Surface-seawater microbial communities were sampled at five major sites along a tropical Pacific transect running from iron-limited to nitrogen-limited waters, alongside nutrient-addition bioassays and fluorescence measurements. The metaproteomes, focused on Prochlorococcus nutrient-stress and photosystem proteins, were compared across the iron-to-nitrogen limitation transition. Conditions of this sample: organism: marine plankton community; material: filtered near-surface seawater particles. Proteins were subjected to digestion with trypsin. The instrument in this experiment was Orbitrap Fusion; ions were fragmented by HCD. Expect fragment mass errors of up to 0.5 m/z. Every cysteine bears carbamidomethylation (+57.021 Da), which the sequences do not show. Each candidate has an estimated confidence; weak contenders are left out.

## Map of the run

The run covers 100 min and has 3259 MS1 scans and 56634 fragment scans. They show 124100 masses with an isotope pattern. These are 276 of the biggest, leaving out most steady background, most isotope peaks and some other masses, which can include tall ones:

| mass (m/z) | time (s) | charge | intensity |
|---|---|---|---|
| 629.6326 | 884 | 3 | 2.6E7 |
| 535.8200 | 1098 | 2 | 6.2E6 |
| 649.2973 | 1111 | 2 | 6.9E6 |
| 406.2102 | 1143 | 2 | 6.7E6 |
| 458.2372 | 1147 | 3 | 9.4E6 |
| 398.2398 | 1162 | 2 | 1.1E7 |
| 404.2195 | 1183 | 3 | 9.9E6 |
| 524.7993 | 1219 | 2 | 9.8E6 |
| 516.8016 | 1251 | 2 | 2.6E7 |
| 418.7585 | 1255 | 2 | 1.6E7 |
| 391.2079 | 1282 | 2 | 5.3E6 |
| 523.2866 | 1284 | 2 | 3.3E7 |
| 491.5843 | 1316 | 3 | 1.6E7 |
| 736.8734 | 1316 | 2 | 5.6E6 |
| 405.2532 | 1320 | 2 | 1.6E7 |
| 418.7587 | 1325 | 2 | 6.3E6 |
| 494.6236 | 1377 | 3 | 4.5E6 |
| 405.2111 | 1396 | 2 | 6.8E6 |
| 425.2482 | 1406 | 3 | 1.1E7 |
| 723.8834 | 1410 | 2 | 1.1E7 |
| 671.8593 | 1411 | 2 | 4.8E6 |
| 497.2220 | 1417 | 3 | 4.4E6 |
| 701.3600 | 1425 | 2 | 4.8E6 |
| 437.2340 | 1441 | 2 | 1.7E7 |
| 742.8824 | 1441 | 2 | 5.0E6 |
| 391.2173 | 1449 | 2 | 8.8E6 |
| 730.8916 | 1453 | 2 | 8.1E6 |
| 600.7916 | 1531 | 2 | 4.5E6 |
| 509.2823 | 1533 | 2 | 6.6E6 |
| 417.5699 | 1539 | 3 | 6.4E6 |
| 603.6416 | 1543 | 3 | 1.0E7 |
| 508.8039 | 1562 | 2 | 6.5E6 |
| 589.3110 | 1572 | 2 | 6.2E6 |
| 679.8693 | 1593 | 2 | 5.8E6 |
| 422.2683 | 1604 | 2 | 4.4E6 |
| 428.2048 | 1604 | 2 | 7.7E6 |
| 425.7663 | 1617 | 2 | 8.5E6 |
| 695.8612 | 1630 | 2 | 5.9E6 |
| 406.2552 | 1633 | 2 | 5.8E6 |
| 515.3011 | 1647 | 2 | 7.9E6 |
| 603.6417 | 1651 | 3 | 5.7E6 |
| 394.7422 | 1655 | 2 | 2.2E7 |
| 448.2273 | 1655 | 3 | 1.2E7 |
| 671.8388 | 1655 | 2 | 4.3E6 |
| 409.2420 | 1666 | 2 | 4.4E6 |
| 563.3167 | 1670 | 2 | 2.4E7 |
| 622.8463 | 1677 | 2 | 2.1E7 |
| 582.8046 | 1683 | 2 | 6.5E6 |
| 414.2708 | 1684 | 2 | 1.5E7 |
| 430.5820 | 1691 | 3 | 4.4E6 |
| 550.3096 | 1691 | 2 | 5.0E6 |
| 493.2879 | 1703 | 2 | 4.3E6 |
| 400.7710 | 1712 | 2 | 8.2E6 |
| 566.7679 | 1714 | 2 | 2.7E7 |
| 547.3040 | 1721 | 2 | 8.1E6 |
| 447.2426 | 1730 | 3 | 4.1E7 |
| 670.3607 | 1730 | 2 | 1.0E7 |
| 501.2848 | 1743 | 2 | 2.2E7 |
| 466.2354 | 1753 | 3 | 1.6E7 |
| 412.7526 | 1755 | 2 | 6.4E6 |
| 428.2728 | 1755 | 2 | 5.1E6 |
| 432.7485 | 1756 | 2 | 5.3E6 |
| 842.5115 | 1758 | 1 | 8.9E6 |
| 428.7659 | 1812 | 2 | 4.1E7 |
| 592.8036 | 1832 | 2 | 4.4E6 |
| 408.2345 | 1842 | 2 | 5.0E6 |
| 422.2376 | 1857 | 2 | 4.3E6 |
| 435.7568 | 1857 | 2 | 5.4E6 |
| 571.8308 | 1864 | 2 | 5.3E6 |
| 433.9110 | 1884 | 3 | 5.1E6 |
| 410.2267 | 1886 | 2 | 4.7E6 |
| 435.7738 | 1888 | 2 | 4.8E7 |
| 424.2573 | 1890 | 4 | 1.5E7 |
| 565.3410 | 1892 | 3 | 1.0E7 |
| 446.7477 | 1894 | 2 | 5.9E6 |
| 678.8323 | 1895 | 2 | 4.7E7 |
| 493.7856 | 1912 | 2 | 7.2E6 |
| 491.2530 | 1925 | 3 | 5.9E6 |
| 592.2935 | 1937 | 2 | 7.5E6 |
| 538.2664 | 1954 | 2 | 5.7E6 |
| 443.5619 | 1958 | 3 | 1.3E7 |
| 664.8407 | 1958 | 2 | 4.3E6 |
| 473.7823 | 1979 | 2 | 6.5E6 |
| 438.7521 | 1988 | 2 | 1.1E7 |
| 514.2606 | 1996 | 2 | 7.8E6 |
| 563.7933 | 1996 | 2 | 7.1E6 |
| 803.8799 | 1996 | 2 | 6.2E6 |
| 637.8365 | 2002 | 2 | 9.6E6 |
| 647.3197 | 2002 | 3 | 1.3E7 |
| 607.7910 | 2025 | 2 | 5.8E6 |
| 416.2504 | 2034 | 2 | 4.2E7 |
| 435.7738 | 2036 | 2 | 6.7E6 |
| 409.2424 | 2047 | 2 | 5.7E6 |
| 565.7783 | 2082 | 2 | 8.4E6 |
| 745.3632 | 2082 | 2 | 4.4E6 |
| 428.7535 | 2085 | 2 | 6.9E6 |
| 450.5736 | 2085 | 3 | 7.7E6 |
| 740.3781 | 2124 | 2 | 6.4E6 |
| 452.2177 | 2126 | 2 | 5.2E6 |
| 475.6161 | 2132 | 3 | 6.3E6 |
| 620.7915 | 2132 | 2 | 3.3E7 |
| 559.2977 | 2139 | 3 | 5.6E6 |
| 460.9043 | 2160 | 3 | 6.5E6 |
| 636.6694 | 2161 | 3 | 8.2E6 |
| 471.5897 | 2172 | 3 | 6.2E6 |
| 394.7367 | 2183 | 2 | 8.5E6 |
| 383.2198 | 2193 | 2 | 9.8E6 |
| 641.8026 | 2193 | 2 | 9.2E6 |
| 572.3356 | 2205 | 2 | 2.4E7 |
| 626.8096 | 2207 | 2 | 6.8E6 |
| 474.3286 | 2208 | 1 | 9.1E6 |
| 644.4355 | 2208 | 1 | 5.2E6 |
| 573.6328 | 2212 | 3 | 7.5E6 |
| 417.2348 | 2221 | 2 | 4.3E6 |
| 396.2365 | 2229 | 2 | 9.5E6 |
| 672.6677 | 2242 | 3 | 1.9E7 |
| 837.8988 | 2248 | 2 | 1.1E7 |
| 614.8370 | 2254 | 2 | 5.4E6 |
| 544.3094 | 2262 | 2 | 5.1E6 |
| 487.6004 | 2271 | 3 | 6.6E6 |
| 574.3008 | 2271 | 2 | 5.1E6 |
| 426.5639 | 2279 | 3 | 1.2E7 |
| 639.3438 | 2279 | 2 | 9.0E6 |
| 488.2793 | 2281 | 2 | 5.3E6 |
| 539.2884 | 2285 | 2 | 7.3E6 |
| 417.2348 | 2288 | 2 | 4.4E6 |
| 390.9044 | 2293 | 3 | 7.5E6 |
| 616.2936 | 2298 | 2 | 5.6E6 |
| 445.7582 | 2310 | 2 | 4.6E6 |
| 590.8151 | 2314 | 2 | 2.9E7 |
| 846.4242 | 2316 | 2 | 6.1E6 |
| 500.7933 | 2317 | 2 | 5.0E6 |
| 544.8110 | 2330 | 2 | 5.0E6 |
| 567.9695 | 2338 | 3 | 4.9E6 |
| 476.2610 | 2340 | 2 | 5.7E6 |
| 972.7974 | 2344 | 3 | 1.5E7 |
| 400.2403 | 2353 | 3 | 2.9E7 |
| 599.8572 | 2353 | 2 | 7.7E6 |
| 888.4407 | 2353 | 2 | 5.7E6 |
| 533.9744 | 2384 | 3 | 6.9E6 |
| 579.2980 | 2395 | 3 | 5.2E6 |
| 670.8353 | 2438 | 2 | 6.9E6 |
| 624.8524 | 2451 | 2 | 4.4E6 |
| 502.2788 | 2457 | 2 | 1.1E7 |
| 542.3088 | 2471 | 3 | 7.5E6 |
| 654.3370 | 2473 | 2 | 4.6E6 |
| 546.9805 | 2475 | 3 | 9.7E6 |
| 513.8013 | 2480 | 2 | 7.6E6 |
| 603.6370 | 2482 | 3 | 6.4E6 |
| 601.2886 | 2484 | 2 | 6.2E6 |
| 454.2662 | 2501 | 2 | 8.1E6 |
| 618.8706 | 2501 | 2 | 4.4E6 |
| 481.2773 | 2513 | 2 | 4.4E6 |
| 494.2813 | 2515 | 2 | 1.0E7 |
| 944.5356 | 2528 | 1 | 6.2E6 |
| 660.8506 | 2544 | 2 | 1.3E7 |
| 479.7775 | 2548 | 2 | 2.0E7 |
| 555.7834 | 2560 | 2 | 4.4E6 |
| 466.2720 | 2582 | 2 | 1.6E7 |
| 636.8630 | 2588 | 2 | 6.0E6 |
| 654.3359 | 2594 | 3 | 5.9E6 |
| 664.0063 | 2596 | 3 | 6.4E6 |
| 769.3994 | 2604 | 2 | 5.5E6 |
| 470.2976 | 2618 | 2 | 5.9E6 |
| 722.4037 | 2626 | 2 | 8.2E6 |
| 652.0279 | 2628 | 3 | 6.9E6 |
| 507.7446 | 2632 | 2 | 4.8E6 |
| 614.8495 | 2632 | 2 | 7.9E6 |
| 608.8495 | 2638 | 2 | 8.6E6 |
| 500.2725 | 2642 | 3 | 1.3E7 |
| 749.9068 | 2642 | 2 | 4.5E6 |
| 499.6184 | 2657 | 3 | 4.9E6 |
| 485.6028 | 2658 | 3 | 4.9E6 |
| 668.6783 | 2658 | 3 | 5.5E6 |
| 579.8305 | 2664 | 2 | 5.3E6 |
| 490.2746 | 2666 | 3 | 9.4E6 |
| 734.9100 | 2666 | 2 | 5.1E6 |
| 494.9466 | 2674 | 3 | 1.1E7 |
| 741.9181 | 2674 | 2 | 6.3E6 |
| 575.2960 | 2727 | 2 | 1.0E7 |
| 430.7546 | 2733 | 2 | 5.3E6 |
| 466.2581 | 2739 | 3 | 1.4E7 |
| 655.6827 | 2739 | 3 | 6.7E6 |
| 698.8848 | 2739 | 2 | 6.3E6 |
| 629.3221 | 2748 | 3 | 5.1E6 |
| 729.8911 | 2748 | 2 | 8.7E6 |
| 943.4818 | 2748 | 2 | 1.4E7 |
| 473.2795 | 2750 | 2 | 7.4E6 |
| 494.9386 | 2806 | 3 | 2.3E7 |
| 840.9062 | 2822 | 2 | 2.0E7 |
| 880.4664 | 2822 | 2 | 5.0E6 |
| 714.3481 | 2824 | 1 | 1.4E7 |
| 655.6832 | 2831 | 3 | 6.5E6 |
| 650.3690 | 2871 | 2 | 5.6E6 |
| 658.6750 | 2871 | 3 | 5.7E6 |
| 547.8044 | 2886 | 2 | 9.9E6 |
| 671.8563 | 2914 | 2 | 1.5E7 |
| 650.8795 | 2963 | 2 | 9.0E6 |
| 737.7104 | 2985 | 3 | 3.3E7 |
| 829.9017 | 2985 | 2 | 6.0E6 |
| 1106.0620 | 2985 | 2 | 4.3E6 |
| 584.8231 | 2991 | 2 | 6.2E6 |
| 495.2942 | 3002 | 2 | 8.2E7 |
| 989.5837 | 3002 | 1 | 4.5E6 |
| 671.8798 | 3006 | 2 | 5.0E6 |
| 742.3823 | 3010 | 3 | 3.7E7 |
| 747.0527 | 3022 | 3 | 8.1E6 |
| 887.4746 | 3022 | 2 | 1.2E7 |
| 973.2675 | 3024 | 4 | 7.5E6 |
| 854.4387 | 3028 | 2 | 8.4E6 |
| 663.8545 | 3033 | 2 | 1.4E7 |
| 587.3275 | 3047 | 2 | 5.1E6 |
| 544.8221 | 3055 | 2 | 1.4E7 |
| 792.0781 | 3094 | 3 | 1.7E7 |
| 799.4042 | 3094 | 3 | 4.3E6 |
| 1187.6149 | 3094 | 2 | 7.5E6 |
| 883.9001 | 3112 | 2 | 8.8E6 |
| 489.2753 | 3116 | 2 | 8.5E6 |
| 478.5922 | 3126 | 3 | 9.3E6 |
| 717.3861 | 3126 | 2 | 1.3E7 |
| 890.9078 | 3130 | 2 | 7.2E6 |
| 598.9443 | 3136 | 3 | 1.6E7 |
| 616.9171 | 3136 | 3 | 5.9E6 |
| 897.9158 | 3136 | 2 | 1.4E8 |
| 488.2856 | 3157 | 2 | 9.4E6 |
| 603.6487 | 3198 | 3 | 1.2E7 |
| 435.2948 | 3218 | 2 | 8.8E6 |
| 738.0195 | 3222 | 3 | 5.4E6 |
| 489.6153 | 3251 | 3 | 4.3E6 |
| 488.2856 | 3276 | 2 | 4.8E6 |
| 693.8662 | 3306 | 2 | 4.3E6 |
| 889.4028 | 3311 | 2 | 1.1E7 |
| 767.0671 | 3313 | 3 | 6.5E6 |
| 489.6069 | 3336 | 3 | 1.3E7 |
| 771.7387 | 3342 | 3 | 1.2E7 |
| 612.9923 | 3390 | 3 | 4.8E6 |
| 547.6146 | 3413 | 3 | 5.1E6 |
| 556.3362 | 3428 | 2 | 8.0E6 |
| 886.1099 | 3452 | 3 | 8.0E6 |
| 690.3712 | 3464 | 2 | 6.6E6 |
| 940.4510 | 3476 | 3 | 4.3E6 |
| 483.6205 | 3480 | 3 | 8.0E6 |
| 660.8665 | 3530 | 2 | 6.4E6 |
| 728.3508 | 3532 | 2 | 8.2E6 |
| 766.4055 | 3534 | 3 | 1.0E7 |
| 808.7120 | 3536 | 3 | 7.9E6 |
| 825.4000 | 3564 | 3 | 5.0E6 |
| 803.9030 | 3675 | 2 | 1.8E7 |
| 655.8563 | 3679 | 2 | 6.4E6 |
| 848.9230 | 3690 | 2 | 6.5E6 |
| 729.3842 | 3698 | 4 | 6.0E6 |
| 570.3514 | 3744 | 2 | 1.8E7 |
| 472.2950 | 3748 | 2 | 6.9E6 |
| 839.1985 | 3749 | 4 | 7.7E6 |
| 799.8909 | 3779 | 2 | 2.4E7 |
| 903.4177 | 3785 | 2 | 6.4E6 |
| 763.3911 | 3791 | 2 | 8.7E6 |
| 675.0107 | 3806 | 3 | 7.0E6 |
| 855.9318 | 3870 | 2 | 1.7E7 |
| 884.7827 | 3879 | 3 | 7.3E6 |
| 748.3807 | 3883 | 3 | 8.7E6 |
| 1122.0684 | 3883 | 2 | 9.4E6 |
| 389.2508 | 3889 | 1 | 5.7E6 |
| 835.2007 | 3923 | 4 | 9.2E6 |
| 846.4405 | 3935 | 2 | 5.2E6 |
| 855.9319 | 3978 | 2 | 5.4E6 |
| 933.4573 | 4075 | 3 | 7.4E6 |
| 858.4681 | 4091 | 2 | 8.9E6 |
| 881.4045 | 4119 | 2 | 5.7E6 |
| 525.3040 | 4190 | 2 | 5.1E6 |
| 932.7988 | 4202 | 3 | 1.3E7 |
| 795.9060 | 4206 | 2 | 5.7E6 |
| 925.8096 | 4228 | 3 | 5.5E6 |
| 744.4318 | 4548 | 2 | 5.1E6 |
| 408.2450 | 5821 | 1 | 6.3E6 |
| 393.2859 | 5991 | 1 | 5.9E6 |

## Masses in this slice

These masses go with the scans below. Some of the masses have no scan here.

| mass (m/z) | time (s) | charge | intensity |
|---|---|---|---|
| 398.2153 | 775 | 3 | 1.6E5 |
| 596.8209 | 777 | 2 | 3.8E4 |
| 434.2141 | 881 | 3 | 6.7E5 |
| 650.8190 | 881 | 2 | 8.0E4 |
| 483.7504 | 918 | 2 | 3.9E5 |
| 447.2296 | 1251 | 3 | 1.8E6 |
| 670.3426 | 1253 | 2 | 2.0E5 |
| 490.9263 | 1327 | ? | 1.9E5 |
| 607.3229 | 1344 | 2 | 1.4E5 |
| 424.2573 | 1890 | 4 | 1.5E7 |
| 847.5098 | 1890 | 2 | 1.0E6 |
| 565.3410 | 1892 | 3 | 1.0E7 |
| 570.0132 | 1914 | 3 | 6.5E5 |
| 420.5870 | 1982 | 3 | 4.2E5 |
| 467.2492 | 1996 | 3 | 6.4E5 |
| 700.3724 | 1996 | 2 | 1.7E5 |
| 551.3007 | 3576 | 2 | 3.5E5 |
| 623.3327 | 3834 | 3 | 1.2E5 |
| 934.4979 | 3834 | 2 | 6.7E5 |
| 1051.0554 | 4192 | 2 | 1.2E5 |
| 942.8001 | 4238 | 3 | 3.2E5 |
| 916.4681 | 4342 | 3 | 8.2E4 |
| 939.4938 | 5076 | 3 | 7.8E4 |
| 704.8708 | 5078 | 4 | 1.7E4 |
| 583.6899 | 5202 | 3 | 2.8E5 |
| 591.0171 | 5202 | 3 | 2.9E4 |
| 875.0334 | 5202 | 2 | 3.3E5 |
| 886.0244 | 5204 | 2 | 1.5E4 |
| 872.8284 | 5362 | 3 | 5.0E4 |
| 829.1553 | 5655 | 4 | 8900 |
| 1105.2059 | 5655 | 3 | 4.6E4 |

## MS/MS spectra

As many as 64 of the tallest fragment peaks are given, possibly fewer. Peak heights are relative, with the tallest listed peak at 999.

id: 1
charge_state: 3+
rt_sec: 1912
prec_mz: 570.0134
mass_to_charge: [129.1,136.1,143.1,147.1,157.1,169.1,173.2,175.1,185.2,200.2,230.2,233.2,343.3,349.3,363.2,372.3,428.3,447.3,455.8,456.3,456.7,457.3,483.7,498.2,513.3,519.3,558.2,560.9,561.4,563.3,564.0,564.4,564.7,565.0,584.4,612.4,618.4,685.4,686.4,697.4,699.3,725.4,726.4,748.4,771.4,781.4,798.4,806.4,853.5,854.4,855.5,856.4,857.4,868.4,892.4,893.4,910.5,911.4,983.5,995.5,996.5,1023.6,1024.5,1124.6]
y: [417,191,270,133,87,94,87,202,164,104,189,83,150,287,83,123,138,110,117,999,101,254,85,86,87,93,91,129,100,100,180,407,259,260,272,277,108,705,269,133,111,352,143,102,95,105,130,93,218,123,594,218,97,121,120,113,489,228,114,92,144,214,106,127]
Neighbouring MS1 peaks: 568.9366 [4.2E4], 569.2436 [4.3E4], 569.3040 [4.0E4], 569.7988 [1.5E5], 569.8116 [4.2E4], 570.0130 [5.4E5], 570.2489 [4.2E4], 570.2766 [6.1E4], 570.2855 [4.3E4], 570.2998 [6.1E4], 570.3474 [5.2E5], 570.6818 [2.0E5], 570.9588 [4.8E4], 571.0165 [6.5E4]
Candidate peptides: not identified

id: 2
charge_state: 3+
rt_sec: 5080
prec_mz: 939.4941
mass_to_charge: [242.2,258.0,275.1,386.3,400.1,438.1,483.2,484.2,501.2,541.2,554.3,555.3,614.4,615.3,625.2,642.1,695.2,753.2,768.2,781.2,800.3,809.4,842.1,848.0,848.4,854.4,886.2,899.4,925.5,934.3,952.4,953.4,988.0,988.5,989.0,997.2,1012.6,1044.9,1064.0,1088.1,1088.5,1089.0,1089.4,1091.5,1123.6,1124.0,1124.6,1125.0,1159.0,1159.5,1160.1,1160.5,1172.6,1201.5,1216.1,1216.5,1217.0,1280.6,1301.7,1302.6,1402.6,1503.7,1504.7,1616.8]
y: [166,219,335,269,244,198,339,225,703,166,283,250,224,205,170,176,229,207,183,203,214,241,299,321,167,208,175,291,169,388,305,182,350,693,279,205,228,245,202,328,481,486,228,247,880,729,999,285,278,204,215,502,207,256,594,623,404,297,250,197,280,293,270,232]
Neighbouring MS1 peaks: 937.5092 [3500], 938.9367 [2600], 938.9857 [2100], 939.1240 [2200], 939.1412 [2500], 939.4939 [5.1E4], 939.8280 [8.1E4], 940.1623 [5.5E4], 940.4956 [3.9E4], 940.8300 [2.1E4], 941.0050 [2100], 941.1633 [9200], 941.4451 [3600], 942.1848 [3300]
Candidate peptides:
* SGLQNAASIAGMVLTTECIVADLPEKK: 99%
Peak identities: b3 (258.0), y2 (275.1), b4 or y3-H2O (386.3), y4-H2O or b5-NH3 (483.2), y4 (501.2), b6-NH3 (554.3), y5 (614.4), b7-NH3 (625.2), b7 (642.1), y7 (800.3), y14 2+ (809.4), y8 (899.4), y17 2+ (952.4), y18 2+ (988.5), y9 (1012.6), y19 2+ or b21 2+ (1044.9), y20 2+ (1088.5), y21 2+ (1123.6), y22 2+ (1159.5), y10 (1172.6), y23 2+ (1216.5), y24 2+ (1280.6), y11 (1301.7), y11 isotope (1302.6), y12 (1402.6), y13 (1503.7), y13 isotope (1504.7), y14 (1616.8)

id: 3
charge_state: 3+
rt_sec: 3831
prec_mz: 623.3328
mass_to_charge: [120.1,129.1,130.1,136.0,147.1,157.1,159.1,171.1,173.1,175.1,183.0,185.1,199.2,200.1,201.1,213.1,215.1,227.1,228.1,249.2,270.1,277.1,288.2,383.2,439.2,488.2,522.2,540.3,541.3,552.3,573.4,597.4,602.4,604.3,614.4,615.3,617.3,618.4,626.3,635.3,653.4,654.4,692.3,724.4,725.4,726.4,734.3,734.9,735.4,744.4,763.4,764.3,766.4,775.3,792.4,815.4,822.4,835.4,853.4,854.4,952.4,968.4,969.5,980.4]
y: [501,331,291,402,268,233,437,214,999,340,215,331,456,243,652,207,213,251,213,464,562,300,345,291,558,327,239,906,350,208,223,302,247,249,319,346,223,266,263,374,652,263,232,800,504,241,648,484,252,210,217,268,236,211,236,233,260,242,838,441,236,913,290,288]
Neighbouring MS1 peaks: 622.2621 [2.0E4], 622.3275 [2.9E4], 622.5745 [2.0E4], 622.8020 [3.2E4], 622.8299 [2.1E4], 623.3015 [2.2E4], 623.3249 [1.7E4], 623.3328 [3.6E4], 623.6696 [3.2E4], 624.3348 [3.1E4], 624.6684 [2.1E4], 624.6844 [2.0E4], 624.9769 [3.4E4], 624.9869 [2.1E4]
Candidate peptides:
* SLSLPTGPYVEALTYTR: 99%
Peak identities: immonium Y (136.0), y1-H2O (157.1), a2 (173.1), y1 (175.1), b2-H2O (183.0), b2 (201.1), b3-H2O (270.1), b3 (288.2), b4-H2O (383.2), y3 (439.2), y4-H2O (522.2), y4 (540.3), y4 isotope (541.3), parent-H2O 3+ (617.3), y11 2+ (635.3), y5 (653.4), y5 isotope (654.4), y6 (724.4), y13 2+ (734.3), y7-H2O (835.4), y7 (853.4), y7 isotope (854.4), y8 (952.4)

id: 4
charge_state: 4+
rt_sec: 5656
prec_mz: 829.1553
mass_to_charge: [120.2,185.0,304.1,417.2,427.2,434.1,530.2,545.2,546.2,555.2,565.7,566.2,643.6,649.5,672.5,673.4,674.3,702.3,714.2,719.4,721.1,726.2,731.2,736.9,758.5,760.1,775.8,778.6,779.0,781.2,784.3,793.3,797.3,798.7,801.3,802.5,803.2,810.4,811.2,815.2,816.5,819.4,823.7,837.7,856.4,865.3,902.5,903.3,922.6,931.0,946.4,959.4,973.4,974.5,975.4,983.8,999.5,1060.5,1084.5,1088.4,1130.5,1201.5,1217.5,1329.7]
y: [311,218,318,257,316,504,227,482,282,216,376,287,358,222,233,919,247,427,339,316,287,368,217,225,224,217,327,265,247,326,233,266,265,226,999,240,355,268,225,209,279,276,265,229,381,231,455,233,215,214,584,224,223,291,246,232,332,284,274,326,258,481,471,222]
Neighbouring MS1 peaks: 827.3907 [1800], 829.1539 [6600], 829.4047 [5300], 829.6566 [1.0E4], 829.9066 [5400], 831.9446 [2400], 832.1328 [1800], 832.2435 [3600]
Candidate peptides:
* LELAQFDELAAFSQFASDLDEATQQQLER: 99%
Peak identities: immonium F (120.2), y2 (304.1), y3 (417.2), b4 (427.2), b9 2+ (530.2), y4 (545.2), b5 (555.2), y5 (673.4), b6 (702.3), y6-NH3 (784.3), y14-H2O 2+ (793.3), y6 (801.3), b15 2+ (856.4), y7 (902.5), y16-H2O 2+ (931.0), b8 (946.4), y8 (973.4), y17-H2O 2+ (974.5), y9-H2O (1084.5), b10 (1130.5), b11 (1201.5), y10 (1217.5)

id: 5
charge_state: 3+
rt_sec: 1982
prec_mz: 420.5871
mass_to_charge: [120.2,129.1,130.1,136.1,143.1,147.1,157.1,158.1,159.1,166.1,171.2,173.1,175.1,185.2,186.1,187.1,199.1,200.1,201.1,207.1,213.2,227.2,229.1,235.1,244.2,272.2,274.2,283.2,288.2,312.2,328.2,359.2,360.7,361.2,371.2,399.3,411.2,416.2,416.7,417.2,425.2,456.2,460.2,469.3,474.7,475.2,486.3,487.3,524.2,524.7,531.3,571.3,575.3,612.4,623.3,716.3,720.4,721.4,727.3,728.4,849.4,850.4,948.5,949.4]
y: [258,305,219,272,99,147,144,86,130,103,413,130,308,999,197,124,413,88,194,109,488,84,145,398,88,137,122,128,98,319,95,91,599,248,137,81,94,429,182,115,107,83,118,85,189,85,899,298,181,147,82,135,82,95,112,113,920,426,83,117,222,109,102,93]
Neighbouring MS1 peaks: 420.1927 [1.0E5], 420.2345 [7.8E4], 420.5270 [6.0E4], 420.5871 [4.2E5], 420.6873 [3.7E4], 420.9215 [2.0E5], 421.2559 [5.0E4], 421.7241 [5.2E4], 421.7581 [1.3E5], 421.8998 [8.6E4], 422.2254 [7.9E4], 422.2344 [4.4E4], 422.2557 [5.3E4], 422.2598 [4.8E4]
Candidate peptides:
* VLVVEPHPTLR: 99%
Peak identities: y1-H2O (157.1), y1 (175.1), a2 (185.2), b2 (213.2), y2 (288.2), b3 or y5 2+ (312.2), y6 2+ (360.7), y3-H2O (371.2), b4 (411.2), y7 2+ (425.2), y4-NH3 (469.3), y8 2+ (474.7), y4 (486.3), y4 isotope (487.3), y9 2+ (524.2), y5 (623.3), y6 (720.4), y6 isotope (721.4), y7 (849.4), y7 isotope (850.4), y8 (948.5)

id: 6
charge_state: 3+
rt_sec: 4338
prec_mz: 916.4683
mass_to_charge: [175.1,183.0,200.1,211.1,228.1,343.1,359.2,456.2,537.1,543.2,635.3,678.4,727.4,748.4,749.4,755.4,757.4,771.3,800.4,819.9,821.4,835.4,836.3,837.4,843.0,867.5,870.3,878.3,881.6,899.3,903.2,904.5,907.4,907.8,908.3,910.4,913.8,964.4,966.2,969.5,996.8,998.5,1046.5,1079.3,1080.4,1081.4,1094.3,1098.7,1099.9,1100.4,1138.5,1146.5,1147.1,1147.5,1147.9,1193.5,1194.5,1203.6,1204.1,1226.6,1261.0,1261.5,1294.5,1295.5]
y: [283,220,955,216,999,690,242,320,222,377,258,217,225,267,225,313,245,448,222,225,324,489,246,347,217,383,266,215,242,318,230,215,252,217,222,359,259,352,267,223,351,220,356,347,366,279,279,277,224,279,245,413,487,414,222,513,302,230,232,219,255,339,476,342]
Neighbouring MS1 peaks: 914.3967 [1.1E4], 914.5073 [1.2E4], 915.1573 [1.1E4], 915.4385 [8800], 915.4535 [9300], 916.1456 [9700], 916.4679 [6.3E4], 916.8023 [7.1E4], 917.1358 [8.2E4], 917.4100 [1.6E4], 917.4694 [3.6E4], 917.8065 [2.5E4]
Candidate peptides:
* NLDLSIVDKVEQVTNDESIEM(ox)ALR: 99%
Peak identities: y1 (175.1), a2 (200.1), b2-NH3 (211.1), b2 (228.1), b3 (343.1), y3 (359.2), b4 (456.2), b5 (543.2), y5 (635.3), b12 2+ (678.4), b13 2+ or a7 (727.4), y6 (748.4), b7 (755.4), y7 (835.4), y7 isotope (836.3), b8 (870.3), parent-H2O 3+ (910.4), y8 (964.4), y17 2+ (996.8), b9 (998.5), y18 2+ (1046.5), y9 (1079.3), y20 2+ (1146.5), y10 (1193.5), y10 isotope (1194.5), y21 2+ (1203.6), b11 (1226.6), y22 2+ (1261.0), y11 (1294.5), y11 isotope (1295.5)

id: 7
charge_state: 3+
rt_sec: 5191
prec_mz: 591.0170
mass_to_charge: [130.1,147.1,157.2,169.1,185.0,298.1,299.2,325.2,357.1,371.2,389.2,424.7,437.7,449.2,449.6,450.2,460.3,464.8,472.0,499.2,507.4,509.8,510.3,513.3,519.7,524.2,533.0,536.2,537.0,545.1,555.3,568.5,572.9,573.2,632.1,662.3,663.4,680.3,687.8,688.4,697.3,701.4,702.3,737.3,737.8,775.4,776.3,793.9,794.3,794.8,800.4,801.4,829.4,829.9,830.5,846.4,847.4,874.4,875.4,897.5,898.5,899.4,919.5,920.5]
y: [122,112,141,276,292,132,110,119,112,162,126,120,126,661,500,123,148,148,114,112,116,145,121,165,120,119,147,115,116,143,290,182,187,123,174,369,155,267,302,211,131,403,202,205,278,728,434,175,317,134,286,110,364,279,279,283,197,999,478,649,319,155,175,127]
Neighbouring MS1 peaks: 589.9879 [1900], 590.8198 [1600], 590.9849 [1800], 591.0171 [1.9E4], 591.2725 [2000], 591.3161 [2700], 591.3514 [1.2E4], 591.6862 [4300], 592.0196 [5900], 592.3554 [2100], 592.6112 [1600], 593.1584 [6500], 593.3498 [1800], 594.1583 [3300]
Candidate peptides:
* IALVQDLVPVLEQIAK and a sodium ion in place of a proton (+21.982 Da), position not fixed by the fragments: 90%
Peak identities: y1-NH3 (130.1), y1 (147.1), b2 (185.0), b3 (298.1), b8 2+ (437.7), y8 2+ (449.2), y10 2+ (555.3), b6 (662.3), b6 isotope (663.4), y12 2+ (687.8), y6 (701.4), y6 isotope (702.3), y13 2+ (737.3), b7 (775.4), b7 isotope (776.3), y14 2+ (794.3), y7 (800.4), y7 isotope (801.4), y15 2+ (829.4), b8 (874.4), b8 isotope (875.4), y8 (897.5), y8 isotope (898.5)

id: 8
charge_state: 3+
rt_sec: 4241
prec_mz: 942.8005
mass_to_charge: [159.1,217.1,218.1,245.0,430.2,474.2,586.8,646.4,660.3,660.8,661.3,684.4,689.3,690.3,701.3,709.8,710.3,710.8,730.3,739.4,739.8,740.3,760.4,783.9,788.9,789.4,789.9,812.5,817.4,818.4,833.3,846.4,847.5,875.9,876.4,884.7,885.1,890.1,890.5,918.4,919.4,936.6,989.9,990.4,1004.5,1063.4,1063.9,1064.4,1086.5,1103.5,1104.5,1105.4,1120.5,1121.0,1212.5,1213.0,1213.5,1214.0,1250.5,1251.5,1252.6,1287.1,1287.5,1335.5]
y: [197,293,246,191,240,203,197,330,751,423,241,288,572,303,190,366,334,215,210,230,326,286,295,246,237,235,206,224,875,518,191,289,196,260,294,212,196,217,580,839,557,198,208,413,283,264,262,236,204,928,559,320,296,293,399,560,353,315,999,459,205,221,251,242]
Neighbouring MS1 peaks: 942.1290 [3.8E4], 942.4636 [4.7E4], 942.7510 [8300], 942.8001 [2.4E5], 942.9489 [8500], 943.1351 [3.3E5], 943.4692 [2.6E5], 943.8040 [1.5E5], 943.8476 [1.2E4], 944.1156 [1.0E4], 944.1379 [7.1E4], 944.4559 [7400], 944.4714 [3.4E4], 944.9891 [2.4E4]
Candidate peptides: unidentified

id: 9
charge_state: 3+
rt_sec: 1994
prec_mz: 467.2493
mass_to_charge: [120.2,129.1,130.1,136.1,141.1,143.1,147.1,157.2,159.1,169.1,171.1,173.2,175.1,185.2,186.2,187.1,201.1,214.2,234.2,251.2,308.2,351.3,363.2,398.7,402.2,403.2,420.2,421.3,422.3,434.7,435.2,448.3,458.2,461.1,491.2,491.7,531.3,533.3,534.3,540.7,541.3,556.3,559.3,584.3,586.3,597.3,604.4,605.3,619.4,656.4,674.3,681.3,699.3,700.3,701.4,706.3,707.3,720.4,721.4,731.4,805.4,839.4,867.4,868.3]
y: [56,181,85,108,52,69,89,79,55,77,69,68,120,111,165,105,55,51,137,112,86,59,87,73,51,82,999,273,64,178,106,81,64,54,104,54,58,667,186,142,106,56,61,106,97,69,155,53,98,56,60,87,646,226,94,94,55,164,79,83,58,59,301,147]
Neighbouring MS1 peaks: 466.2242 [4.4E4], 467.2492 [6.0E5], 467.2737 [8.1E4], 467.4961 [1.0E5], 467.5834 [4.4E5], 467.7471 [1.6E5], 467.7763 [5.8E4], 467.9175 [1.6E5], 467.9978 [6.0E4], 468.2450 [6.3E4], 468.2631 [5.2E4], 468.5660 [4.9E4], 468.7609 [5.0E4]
Candidate peptides:
* IHGIYDPAIGSTR: 99%
Peak identities: immonium Y (136.1), y1-H2O (157.2), y1 (175.1), b2 (251.2), b3 (308.2), y7 2+ (351.3), y3 (363.2), b7 2+ (398.7), y4-H2O (402.2), b4-H2O or y4-NH3 (403.2), y4 (420.2), b8 2+ (434.7), b9 2+ (491.2), y5 (533.3), y5 isotope (534.3), a5 (556.3), b5 (584.3), y6 (604.4), y6 isotope (605.3), b6-H2O (681.3), b6 (699.3), b6 isotope (700.3), b8 (867.4), b8 isotope (868.3)

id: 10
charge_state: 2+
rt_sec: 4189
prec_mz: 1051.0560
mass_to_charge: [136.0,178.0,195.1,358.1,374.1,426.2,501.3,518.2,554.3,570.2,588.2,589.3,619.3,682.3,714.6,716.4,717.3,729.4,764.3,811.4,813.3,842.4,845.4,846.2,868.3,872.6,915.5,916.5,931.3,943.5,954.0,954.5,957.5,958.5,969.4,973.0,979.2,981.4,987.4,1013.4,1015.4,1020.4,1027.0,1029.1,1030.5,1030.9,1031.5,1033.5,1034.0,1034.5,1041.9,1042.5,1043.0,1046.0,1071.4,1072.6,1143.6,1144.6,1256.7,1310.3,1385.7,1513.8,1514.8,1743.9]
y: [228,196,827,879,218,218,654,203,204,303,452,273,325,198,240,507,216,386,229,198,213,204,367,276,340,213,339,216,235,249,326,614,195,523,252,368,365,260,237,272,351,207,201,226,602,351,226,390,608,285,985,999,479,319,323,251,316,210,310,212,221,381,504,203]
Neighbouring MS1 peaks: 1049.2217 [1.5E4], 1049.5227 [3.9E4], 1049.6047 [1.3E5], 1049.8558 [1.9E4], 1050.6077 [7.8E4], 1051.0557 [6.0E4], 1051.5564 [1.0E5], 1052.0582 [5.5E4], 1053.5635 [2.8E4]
Candidate peptides: none found

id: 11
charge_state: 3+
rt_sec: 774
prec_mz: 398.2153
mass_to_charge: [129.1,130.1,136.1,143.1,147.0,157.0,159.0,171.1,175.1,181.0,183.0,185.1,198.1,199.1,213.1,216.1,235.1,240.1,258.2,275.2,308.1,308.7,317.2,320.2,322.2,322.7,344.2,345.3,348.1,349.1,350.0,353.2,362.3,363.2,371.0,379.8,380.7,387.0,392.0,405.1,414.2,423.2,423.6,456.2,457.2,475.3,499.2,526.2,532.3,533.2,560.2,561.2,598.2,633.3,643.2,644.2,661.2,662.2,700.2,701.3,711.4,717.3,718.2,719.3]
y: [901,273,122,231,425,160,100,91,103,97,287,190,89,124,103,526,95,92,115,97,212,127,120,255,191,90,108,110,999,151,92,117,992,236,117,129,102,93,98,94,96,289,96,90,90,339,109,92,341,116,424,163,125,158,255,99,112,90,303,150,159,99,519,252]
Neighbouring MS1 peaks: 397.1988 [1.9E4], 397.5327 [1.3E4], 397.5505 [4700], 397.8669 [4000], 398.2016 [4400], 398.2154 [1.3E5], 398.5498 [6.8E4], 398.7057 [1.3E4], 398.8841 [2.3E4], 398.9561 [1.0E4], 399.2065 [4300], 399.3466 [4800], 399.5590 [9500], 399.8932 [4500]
Candidate peptides:
* (pyro)-QVHPDTGISKK: 99%
Peak identities: y1-H2O (129.1), y1 (147.0), a2 (183.0), y2 (275.2), y6 2+ (317.2), y3-H2O (344.2), b3 (348.1), y3 (362.3), y3 isotope (363.2), y8 2+ (423.2), y4-H2O (457.2), y4 (475.3), y5 (532.3), y5 isotope (533.2), b5 (560.2), b5 isotope (561.2), y6 (633.3), b6 (661.2), b7-H2O (700.2), b7-H2O isotope (701.3), b7 (718.2), b7 isotope (719.3)

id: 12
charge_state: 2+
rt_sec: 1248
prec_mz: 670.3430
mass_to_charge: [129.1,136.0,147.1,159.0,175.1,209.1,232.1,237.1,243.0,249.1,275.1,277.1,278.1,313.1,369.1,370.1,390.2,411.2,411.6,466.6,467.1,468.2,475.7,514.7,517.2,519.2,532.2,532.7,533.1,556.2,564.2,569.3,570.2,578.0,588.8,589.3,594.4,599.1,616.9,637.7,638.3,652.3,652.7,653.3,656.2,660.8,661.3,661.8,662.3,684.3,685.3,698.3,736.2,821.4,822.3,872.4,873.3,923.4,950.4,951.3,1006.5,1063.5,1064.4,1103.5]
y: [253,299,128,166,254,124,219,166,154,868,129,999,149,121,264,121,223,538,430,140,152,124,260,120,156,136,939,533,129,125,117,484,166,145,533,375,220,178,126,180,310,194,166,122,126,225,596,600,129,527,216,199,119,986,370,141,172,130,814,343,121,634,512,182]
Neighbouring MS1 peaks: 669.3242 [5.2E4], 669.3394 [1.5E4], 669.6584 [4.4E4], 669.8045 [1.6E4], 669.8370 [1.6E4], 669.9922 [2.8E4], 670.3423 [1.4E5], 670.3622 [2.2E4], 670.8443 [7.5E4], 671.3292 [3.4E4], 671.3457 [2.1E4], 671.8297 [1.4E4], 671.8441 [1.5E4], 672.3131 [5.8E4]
Candidate peptides:
* YLLEHDTVHGR: 99%
Peak identities: y1 (175.1), y2 (232.1), a2 (249.1), b2 (277.1), y3 (369.1), b3 (390.2), y7 2+ (411.2), y4 (468.2), y8 2+ (475.7), b4 (519.2), y9 2+ (532.2), y5 (569.3), y5 isotope (570.2), y10 2+ (588.8), b5-H2O (638.3), b5 (656.2), parent-H2O 2+ (661.3), y6 (684.3), y6 isotope (685.3), y7 (821.4), y7 isotope (822.3), b7 (872.4), y8 (950.4), y8 isotope (951.3), y9 (1063.5), y9 isotope (1064.4)

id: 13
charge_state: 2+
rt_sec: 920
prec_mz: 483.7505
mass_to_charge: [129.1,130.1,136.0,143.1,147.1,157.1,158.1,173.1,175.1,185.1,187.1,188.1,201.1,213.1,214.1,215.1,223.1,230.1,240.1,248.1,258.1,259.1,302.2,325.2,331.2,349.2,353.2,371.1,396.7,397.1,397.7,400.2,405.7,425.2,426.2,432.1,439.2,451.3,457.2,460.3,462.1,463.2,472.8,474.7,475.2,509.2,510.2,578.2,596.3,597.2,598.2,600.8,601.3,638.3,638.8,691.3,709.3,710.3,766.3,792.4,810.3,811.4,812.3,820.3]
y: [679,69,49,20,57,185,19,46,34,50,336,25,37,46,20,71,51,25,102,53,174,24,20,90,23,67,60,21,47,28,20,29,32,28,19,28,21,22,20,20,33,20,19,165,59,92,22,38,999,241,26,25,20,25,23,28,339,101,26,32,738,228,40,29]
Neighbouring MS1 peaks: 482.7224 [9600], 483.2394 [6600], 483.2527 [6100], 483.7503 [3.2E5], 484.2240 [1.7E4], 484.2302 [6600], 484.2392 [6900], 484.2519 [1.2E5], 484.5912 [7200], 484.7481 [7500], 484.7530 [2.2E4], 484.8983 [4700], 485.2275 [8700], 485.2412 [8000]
Candidate peptides:
* GVTISCTTK: 98%
Peak identities: a2 (129.1), y1 (147.1), b2 (157.1), b3-H2O (240.1), y2 (248.1), b3 (258.1), y3-H2O (331.2), y3 (349.2), b4-H2O (353.2), b4 (371.1), parent-H2O 2+ (474.7), y4 (509.2), y4 isotope (510.2), y5-H2O (578.2), y5 (596.3), y5 isotope (597.2), y6 (709.3), y6 isotope (710.3), y7 (810.3), y7 isotope (811.4), b8 (820.3)

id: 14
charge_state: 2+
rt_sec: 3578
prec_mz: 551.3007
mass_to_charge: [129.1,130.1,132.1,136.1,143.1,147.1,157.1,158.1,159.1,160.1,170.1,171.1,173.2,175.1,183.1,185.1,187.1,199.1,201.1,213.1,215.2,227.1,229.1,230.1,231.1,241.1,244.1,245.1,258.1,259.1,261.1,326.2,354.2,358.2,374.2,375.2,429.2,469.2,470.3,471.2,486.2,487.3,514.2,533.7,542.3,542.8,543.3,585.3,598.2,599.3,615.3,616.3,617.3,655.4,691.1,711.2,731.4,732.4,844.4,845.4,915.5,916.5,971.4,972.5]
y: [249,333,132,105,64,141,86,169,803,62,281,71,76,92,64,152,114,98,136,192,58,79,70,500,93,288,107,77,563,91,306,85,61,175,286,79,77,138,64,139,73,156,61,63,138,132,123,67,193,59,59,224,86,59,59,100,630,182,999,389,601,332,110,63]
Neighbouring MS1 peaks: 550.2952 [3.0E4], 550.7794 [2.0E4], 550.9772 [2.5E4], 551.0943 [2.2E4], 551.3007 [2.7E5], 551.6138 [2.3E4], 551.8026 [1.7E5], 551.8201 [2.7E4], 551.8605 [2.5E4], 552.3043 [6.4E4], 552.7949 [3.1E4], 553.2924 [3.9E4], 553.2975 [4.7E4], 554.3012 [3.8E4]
Candidate peptides: no confident match

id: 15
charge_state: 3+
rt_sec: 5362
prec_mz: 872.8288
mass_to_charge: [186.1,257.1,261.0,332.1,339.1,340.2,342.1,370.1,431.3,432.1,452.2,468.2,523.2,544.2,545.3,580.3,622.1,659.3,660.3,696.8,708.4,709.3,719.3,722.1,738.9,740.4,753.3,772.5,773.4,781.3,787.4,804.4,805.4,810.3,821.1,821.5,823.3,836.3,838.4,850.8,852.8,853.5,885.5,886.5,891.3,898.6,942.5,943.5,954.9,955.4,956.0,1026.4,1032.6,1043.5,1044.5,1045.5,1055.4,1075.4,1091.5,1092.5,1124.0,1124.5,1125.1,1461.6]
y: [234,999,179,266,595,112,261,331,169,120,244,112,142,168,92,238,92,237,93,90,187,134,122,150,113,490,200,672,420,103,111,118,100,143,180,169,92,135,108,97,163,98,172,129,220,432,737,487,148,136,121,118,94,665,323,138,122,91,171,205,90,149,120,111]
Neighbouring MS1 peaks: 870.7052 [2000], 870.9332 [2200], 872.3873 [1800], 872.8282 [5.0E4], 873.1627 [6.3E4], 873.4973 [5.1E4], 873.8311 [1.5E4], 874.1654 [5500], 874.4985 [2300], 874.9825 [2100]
Candidate peptides:
* ANALPIQLPIGAEGDLTGIIDLVANK: 99%
Peak identities: b2 (186.1), b3 (257.1), y2 (261.0), y3 (332.1), a4 (342.1), b4 (370.1), y4 (431.3), y5 (544.2), b6 (580.3), y6 (659.3), y6 isotope (660.3), b7 (708.4), b15-H2O 2+ (722.1), y7 (772.5), y7 isotope (773.4), b16 2+ (787.4), b8-NH3 (804.4), b8 (821.5), b17 2+ (838.4), y8 (885.5), y18 2+ (898.6), y9 (942.5), y9 isotope (943.5), y19 2+ (954.9), y10 (1043.5), y10 isotope (1044.5), y21 2+ (1075.4), y22 2+ (1124.5)

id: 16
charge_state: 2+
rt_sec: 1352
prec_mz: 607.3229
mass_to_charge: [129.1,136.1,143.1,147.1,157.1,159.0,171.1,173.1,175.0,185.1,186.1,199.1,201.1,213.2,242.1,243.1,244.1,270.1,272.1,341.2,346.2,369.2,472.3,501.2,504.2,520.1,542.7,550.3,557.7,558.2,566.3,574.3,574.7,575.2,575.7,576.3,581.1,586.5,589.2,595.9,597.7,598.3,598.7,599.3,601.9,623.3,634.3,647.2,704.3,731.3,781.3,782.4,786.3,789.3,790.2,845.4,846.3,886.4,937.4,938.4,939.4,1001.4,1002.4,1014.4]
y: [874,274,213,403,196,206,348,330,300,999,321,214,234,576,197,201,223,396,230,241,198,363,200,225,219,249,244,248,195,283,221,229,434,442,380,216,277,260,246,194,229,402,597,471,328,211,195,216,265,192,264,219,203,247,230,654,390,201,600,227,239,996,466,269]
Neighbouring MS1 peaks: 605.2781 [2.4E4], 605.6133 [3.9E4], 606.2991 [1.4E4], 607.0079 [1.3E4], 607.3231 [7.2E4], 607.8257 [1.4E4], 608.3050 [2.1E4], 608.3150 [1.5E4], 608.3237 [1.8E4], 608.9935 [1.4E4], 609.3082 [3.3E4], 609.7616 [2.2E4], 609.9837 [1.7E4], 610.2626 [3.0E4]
Candidate peptides:
* VIGVNTM(ox)NPPR: 99%
Peak identities: y1-H2O (157.1), y1 (175.0), a2 (185.1), b2 (213.2), a3 (242.1), b3 (270.1), y2 (272.1), a4 (341.2), y3 or b4 (369.2), y9 2+ (501.2), y10 2+ (557.7), b6-H2O (566.3), parent-H2O 2+ (598.3), y6 (731.3), y7 or b8 (845.4), y9 (1001.4), y9 isotope (1002.4)

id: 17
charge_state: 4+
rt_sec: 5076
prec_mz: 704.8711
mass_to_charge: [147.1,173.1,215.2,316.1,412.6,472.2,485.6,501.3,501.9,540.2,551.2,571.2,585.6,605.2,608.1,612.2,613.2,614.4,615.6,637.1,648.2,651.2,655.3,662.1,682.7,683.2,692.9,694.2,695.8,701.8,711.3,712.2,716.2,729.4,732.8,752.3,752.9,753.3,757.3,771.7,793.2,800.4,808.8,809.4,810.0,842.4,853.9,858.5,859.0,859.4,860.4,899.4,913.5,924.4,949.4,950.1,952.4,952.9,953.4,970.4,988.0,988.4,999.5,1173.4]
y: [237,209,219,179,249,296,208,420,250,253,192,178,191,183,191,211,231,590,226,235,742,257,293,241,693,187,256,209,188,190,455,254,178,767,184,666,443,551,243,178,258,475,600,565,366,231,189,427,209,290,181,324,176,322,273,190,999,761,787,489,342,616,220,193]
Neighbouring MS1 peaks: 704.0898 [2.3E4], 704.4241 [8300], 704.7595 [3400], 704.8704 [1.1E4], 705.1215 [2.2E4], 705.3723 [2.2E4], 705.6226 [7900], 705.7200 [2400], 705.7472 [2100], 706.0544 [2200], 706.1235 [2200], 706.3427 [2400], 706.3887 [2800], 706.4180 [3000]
The same neutral mass as scan 2, in a different charge state and at about the same time. Shared peaks include scan 2's y4, y5, y7, y8, y17 2+ and y18 2+.
Candidate peptides:
* SGLQNAASIAGMVLTTECIVADLPEKK: 99%
Peak identities: y1 (147.1), y4 (501.3), y13 3+ (501.9), b6 (571.2), y5 (614.4), y5 isotope (615.6), y12 2+ (701.8), y6 (729.4), y13 2+ (752.3), y7 (800.4), y14 2+ (808.8), b9 (842.4), y24 3+ (853.9), y15 2+ (858.5), y8 (899.4), b10 (913.5), y16 2+ (924.4), y17 2+ (952.4), b11 (970.4), y18 2+ (988.4)

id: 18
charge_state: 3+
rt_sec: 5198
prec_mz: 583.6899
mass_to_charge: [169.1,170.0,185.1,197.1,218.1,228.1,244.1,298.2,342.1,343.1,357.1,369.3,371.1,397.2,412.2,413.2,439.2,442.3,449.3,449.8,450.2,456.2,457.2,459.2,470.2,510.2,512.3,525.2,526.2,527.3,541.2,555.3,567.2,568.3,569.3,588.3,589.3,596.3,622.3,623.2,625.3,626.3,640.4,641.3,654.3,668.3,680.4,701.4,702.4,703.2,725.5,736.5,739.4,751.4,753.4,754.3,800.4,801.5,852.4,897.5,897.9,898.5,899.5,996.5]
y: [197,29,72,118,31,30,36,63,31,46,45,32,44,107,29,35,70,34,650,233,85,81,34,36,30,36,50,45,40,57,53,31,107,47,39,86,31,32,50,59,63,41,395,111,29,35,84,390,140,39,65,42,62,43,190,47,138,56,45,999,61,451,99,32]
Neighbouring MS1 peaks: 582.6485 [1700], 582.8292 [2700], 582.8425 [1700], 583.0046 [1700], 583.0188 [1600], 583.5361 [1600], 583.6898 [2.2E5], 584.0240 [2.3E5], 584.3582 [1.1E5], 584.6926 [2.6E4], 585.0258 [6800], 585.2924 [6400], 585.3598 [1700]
Relative to scan 7, the neutral mass is about 21.98 Da lighter. Shared peaks include that scan's b2, b3, y6, y7, y8, y8 2+ and y10 2+. Shifted by that mass: that scan's b6 to 640.4, b7 to 753.4, b8 to 852.4.
Candidate peptides:
* IALVQDLVPVLEQIAK: 99%
Peak identities: b2 (185.1), y2 (218.1), b3 (298.2), b4 (397.2), y8 2+ (449.3), y4 (459.2), b5 (525.2), y10 2+ (555.3), y5 (588.3), y5 isotope (589.3), b6-H2O (622.3), b6 (640.4), b6 isotope (641.3), y6 (701.4), y6 isotope (702.4), b7 (753.4), b7 isotope (754.3), y7 (800.4), y7 isotope (801.5), b8 (852.4), y8 (897.5), y9 (996.5)

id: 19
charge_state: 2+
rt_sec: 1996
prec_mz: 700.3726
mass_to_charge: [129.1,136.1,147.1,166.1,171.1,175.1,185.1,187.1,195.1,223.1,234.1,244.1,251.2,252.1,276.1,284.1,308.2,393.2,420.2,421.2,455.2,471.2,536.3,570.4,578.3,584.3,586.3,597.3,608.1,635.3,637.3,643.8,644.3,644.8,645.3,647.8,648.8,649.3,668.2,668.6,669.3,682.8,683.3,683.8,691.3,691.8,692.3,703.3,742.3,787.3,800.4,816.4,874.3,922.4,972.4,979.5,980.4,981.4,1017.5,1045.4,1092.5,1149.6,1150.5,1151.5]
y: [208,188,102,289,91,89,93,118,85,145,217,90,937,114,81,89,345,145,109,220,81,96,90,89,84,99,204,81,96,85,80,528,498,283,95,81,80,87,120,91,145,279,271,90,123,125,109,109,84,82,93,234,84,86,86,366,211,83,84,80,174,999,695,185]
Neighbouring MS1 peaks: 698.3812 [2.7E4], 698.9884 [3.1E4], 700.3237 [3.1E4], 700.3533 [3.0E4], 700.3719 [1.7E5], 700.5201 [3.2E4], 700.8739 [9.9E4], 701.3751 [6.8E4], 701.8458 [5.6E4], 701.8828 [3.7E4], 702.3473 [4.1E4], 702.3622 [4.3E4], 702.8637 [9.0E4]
Same neutral mass as scan 9, in a different charge state and at about the same time. The peaks in common include scan 9's b2, b3, b5, y1 and y4.
Candidate peptides:
* IHGIYDPAIGSTR: 99%
Peak identities: immonium Y (136.1), y1 (175.1), a2 (223.1), b2 (251.2), y2 (276.1), b3 (308.2), a4 (393.2), y4 (420.2), b4 (421.2), b5 (584.3), y6-H2O (586.3), y12 2+ (643.8), y7-H2O (683.3), parent-H2O 2+ (691.3), y8 (816.4), y9 (979.5), y10 (1092.5), y11 (1149.6), y11 isotope (1150.5)

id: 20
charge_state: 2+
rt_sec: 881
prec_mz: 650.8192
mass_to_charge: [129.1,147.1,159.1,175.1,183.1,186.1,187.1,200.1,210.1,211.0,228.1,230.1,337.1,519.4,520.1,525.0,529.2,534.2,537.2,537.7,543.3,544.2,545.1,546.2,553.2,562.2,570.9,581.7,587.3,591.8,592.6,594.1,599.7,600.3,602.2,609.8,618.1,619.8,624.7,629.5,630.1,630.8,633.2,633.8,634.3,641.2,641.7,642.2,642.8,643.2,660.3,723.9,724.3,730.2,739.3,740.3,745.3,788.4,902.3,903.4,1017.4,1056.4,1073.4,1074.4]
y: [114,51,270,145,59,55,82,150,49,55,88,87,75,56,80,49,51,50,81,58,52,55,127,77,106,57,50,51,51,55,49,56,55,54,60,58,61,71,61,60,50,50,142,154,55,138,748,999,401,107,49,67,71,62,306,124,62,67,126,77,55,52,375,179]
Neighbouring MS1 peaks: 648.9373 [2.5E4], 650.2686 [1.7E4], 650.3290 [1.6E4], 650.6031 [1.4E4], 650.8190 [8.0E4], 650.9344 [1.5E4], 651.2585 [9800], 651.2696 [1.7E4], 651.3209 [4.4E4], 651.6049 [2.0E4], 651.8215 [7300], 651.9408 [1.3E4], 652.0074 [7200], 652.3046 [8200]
Candidate peptides:
* QVGNYGESYKR: 99%
Peak identities: y1 (175.1), a2 (200.1), b2-H2O (210.1), b2-NH3 (211.0), b2 (228.1), a5 (534.2), y9 2+ (537.2), b5-H2O (544.2), b5-NH3 (545.1), y4 (553.2), b5 (562.2), b6-NH3 (602.2), parent-H2O 2+ (642.2), b7-H2O (730.2), y6 (739.3), y6 isotope (740.3), y7 (902.3), y7 isotope (903.4), y9-NH3 (1056.4), y9 (1073.4), y9 isotope (1074.4)

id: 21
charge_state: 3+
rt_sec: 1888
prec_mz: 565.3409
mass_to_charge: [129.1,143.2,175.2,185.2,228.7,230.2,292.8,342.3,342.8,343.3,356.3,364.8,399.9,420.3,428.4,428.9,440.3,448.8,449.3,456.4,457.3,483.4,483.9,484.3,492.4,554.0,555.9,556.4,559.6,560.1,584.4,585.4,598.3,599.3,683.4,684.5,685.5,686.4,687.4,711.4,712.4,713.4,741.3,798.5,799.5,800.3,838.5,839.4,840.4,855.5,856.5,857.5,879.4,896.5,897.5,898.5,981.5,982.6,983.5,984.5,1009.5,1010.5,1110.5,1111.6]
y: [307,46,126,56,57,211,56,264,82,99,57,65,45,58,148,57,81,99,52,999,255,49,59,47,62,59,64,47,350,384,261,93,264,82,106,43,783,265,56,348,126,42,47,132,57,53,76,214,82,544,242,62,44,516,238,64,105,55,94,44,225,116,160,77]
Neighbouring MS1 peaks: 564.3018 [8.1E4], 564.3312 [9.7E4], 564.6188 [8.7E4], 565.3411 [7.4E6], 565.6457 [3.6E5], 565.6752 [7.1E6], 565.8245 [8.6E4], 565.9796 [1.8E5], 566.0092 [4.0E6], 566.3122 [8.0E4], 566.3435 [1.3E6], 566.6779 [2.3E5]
Candidate peptides:
* VLRDNIQGITKPAIR: 99%
Peak identities: y1 (175.2), y4 2+ (228.7), y5 2+ (292.8), b6 2+ (356.3), y7 2+ (399.9), b7 2+ (420.3), y8 2+ (428.4), b8 2+ (448.8), y4 (456.4), y4 isotope (457.3), y9-H2O 2+ (483.4), y9 2+ (492.4), b10 2+ (555.9), parent-H2O 3+ (559.6), y5 (584.4), y5 isotope (585.4), b5 (598.3), b5 isotope (599.3), a6 (683.4), y6 (685.5), y6 isotope (686.4), b6 (711.4), b6 isotope (712.4), y13 2+ (741.3), y7 (798.5), y7 isotope (799.5), y8-NH3 (838.5), b7 (839.4), b7 isotope (840.4), y8 (855.5), y8 isotope (856.5), b8 (896.5), b8 isotope (897.5), y9 (983.5), y9 isotope (984.5), b9 (1009.5), b9 isotope (1010.5), b10 (1110.5), b10 isotope (1111.6)

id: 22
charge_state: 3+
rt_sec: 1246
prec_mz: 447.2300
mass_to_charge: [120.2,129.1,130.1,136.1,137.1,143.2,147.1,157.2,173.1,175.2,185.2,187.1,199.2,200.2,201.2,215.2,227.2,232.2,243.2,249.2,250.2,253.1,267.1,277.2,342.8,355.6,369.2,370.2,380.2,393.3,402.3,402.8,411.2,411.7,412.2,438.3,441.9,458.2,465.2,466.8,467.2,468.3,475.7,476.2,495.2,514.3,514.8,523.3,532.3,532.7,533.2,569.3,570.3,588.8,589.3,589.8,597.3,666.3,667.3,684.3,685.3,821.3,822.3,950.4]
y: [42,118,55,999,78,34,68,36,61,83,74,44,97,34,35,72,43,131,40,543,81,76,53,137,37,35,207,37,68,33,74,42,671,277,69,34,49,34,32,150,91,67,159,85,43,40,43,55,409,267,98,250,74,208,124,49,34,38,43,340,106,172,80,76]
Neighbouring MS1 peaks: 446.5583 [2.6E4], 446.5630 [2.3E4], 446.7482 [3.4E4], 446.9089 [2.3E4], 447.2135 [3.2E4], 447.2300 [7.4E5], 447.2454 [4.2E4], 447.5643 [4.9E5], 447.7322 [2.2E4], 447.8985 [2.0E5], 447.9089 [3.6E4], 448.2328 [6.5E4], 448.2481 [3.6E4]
Same neutral mass as scan 12, in a different charge state and at about the same time. Recurring here: that scan's y3, y5, y6, y7, y7 2+, y8 2+, y9 2+ and y10 2+.
Candidate peptides:
* YLLEHDTVHGR: 99%
Peak identities: immonium Y (136.1), y1-H2O (157.2), y1 (175.2), y2 (232.2), a2 (249.2), b2 (277.2), y6 2+ (342.8), y3 (369.2), y3 isotope (370.2), y7 2+ (411.2), y8-H2O 2+ (466.8), y8 2+ (475.7), y9 2+ (532.3), y5 (569.3), y5 isotope (570.3), y10 2+ (588.8), y6-H2O (666.3), y6 (684.3), y6 isotope (685.3), y7 (821.3), y7 isotope (822.3)

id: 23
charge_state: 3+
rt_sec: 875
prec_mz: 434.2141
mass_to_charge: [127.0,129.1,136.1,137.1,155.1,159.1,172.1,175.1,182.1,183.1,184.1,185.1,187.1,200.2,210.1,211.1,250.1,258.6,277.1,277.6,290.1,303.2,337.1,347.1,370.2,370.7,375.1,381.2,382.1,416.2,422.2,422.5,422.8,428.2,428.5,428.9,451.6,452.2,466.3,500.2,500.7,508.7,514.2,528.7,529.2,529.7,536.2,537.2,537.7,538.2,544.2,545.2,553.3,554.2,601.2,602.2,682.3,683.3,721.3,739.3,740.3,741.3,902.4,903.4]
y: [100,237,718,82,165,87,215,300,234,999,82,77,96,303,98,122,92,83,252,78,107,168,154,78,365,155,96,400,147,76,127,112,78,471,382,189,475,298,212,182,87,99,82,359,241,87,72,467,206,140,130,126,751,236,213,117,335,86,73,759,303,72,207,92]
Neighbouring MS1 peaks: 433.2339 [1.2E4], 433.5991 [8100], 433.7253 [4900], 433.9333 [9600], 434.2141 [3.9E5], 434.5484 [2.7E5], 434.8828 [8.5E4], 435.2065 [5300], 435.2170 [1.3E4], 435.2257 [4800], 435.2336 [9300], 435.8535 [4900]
The same neutral mass as scan 20, at another charge and at about the same time. Recurring here: that scan's y1, y4, y6, y7 and y9 2+.
Candidate peptides:
* QVGNYGESYKR: 99%
Peak identities: immonium Y (136.1), y1 (175.1), a2 (200.2), b2-H2O (210.1), b2-NH3 (211.1), y4 2+ (277.1), y2 (303.2), y6 2+ (370.2), b7 2+ (375.1), b4-H2O (381.2), parent-H2O 3+ (428.2), y7 2+ (451.6), y3 (466.3), y8 2+ (508.7), y4-NH3 (536.2), y9 2+ (537.2), y4 (553.3), y4 isotope (554.2), b6-H2O (601.2), y5 (682.3), y5 isotope (683.3), y6-H2O (721.3), y6 (739.3), y6 isotope (740.3), y7 (902.4), y7 isotope (903.4)

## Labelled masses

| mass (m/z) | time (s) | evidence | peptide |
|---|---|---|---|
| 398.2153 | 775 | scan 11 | (pyro)-QVHPDTGISKK |
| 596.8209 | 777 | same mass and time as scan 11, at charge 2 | (pyro)-QVHPDTGISKK |
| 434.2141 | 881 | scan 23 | QVGNYGESYKR |
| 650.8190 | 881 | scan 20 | QVGNYGESYKR |
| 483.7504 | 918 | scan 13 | GVTISCTTK |
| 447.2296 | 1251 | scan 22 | YLLEHDTVHGR |
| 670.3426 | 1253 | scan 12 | YLLEHDTVHGR |
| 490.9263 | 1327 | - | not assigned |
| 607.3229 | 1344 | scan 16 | VIGVNTM(ox)NPPR |
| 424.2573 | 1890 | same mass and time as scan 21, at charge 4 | VLRDNIQGITKPAIR |
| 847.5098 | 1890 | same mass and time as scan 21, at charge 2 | VLRDNIQGITKPAIR |
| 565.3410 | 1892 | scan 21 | VLRDNIQGITKPAIR |
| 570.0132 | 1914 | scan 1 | not assigned |
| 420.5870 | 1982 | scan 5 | VLVVEPHPTLR |
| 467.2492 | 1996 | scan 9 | IHGIYDPAIGSTR |
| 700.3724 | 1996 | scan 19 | IHGIYDPAIGSTR |
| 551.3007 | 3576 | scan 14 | not assigned |
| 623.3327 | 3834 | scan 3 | SLSLPTGPYVEALTYTR |
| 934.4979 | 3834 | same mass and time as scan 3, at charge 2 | SLSLPTGPYVEALTYTR |
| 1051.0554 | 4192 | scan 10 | not assigned |
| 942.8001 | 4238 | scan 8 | not assigned |
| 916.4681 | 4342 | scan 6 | NLDLSIVDKVEQVTNDESIEM(ox)ALR |
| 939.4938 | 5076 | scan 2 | SGLQNAASIAGMVLTTECIVADLPEKK |
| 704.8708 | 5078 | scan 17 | SGLQNAASIAGMVLTTECIVADLPEKK |
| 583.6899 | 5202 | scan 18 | IALVQDLVPVLEQIAK |
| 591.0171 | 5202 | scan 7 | IALVQDLVPVLEQIAK plus a sodium ion in place of a proton (+21.982 Da), site not determined |
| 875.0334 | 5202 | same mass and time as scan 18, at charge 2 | IALVQDLVPVLEQIAK |
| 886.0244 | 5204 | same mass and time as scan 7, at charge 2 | IALVQDLVPVLEQIAK + a sodium ion in place of a proton (+21.982 Da) (site open) |
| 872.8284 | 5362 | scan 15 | ANALPIQLPIGAEGDLTGIIDLVANK |
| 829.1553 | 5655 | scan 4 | LELAQFDELAAFSQFASDLDEATQQQLER |
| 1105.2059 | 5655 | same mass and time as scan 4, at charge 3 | LELAQFDELAAFSQFASDLDEATQQQLER |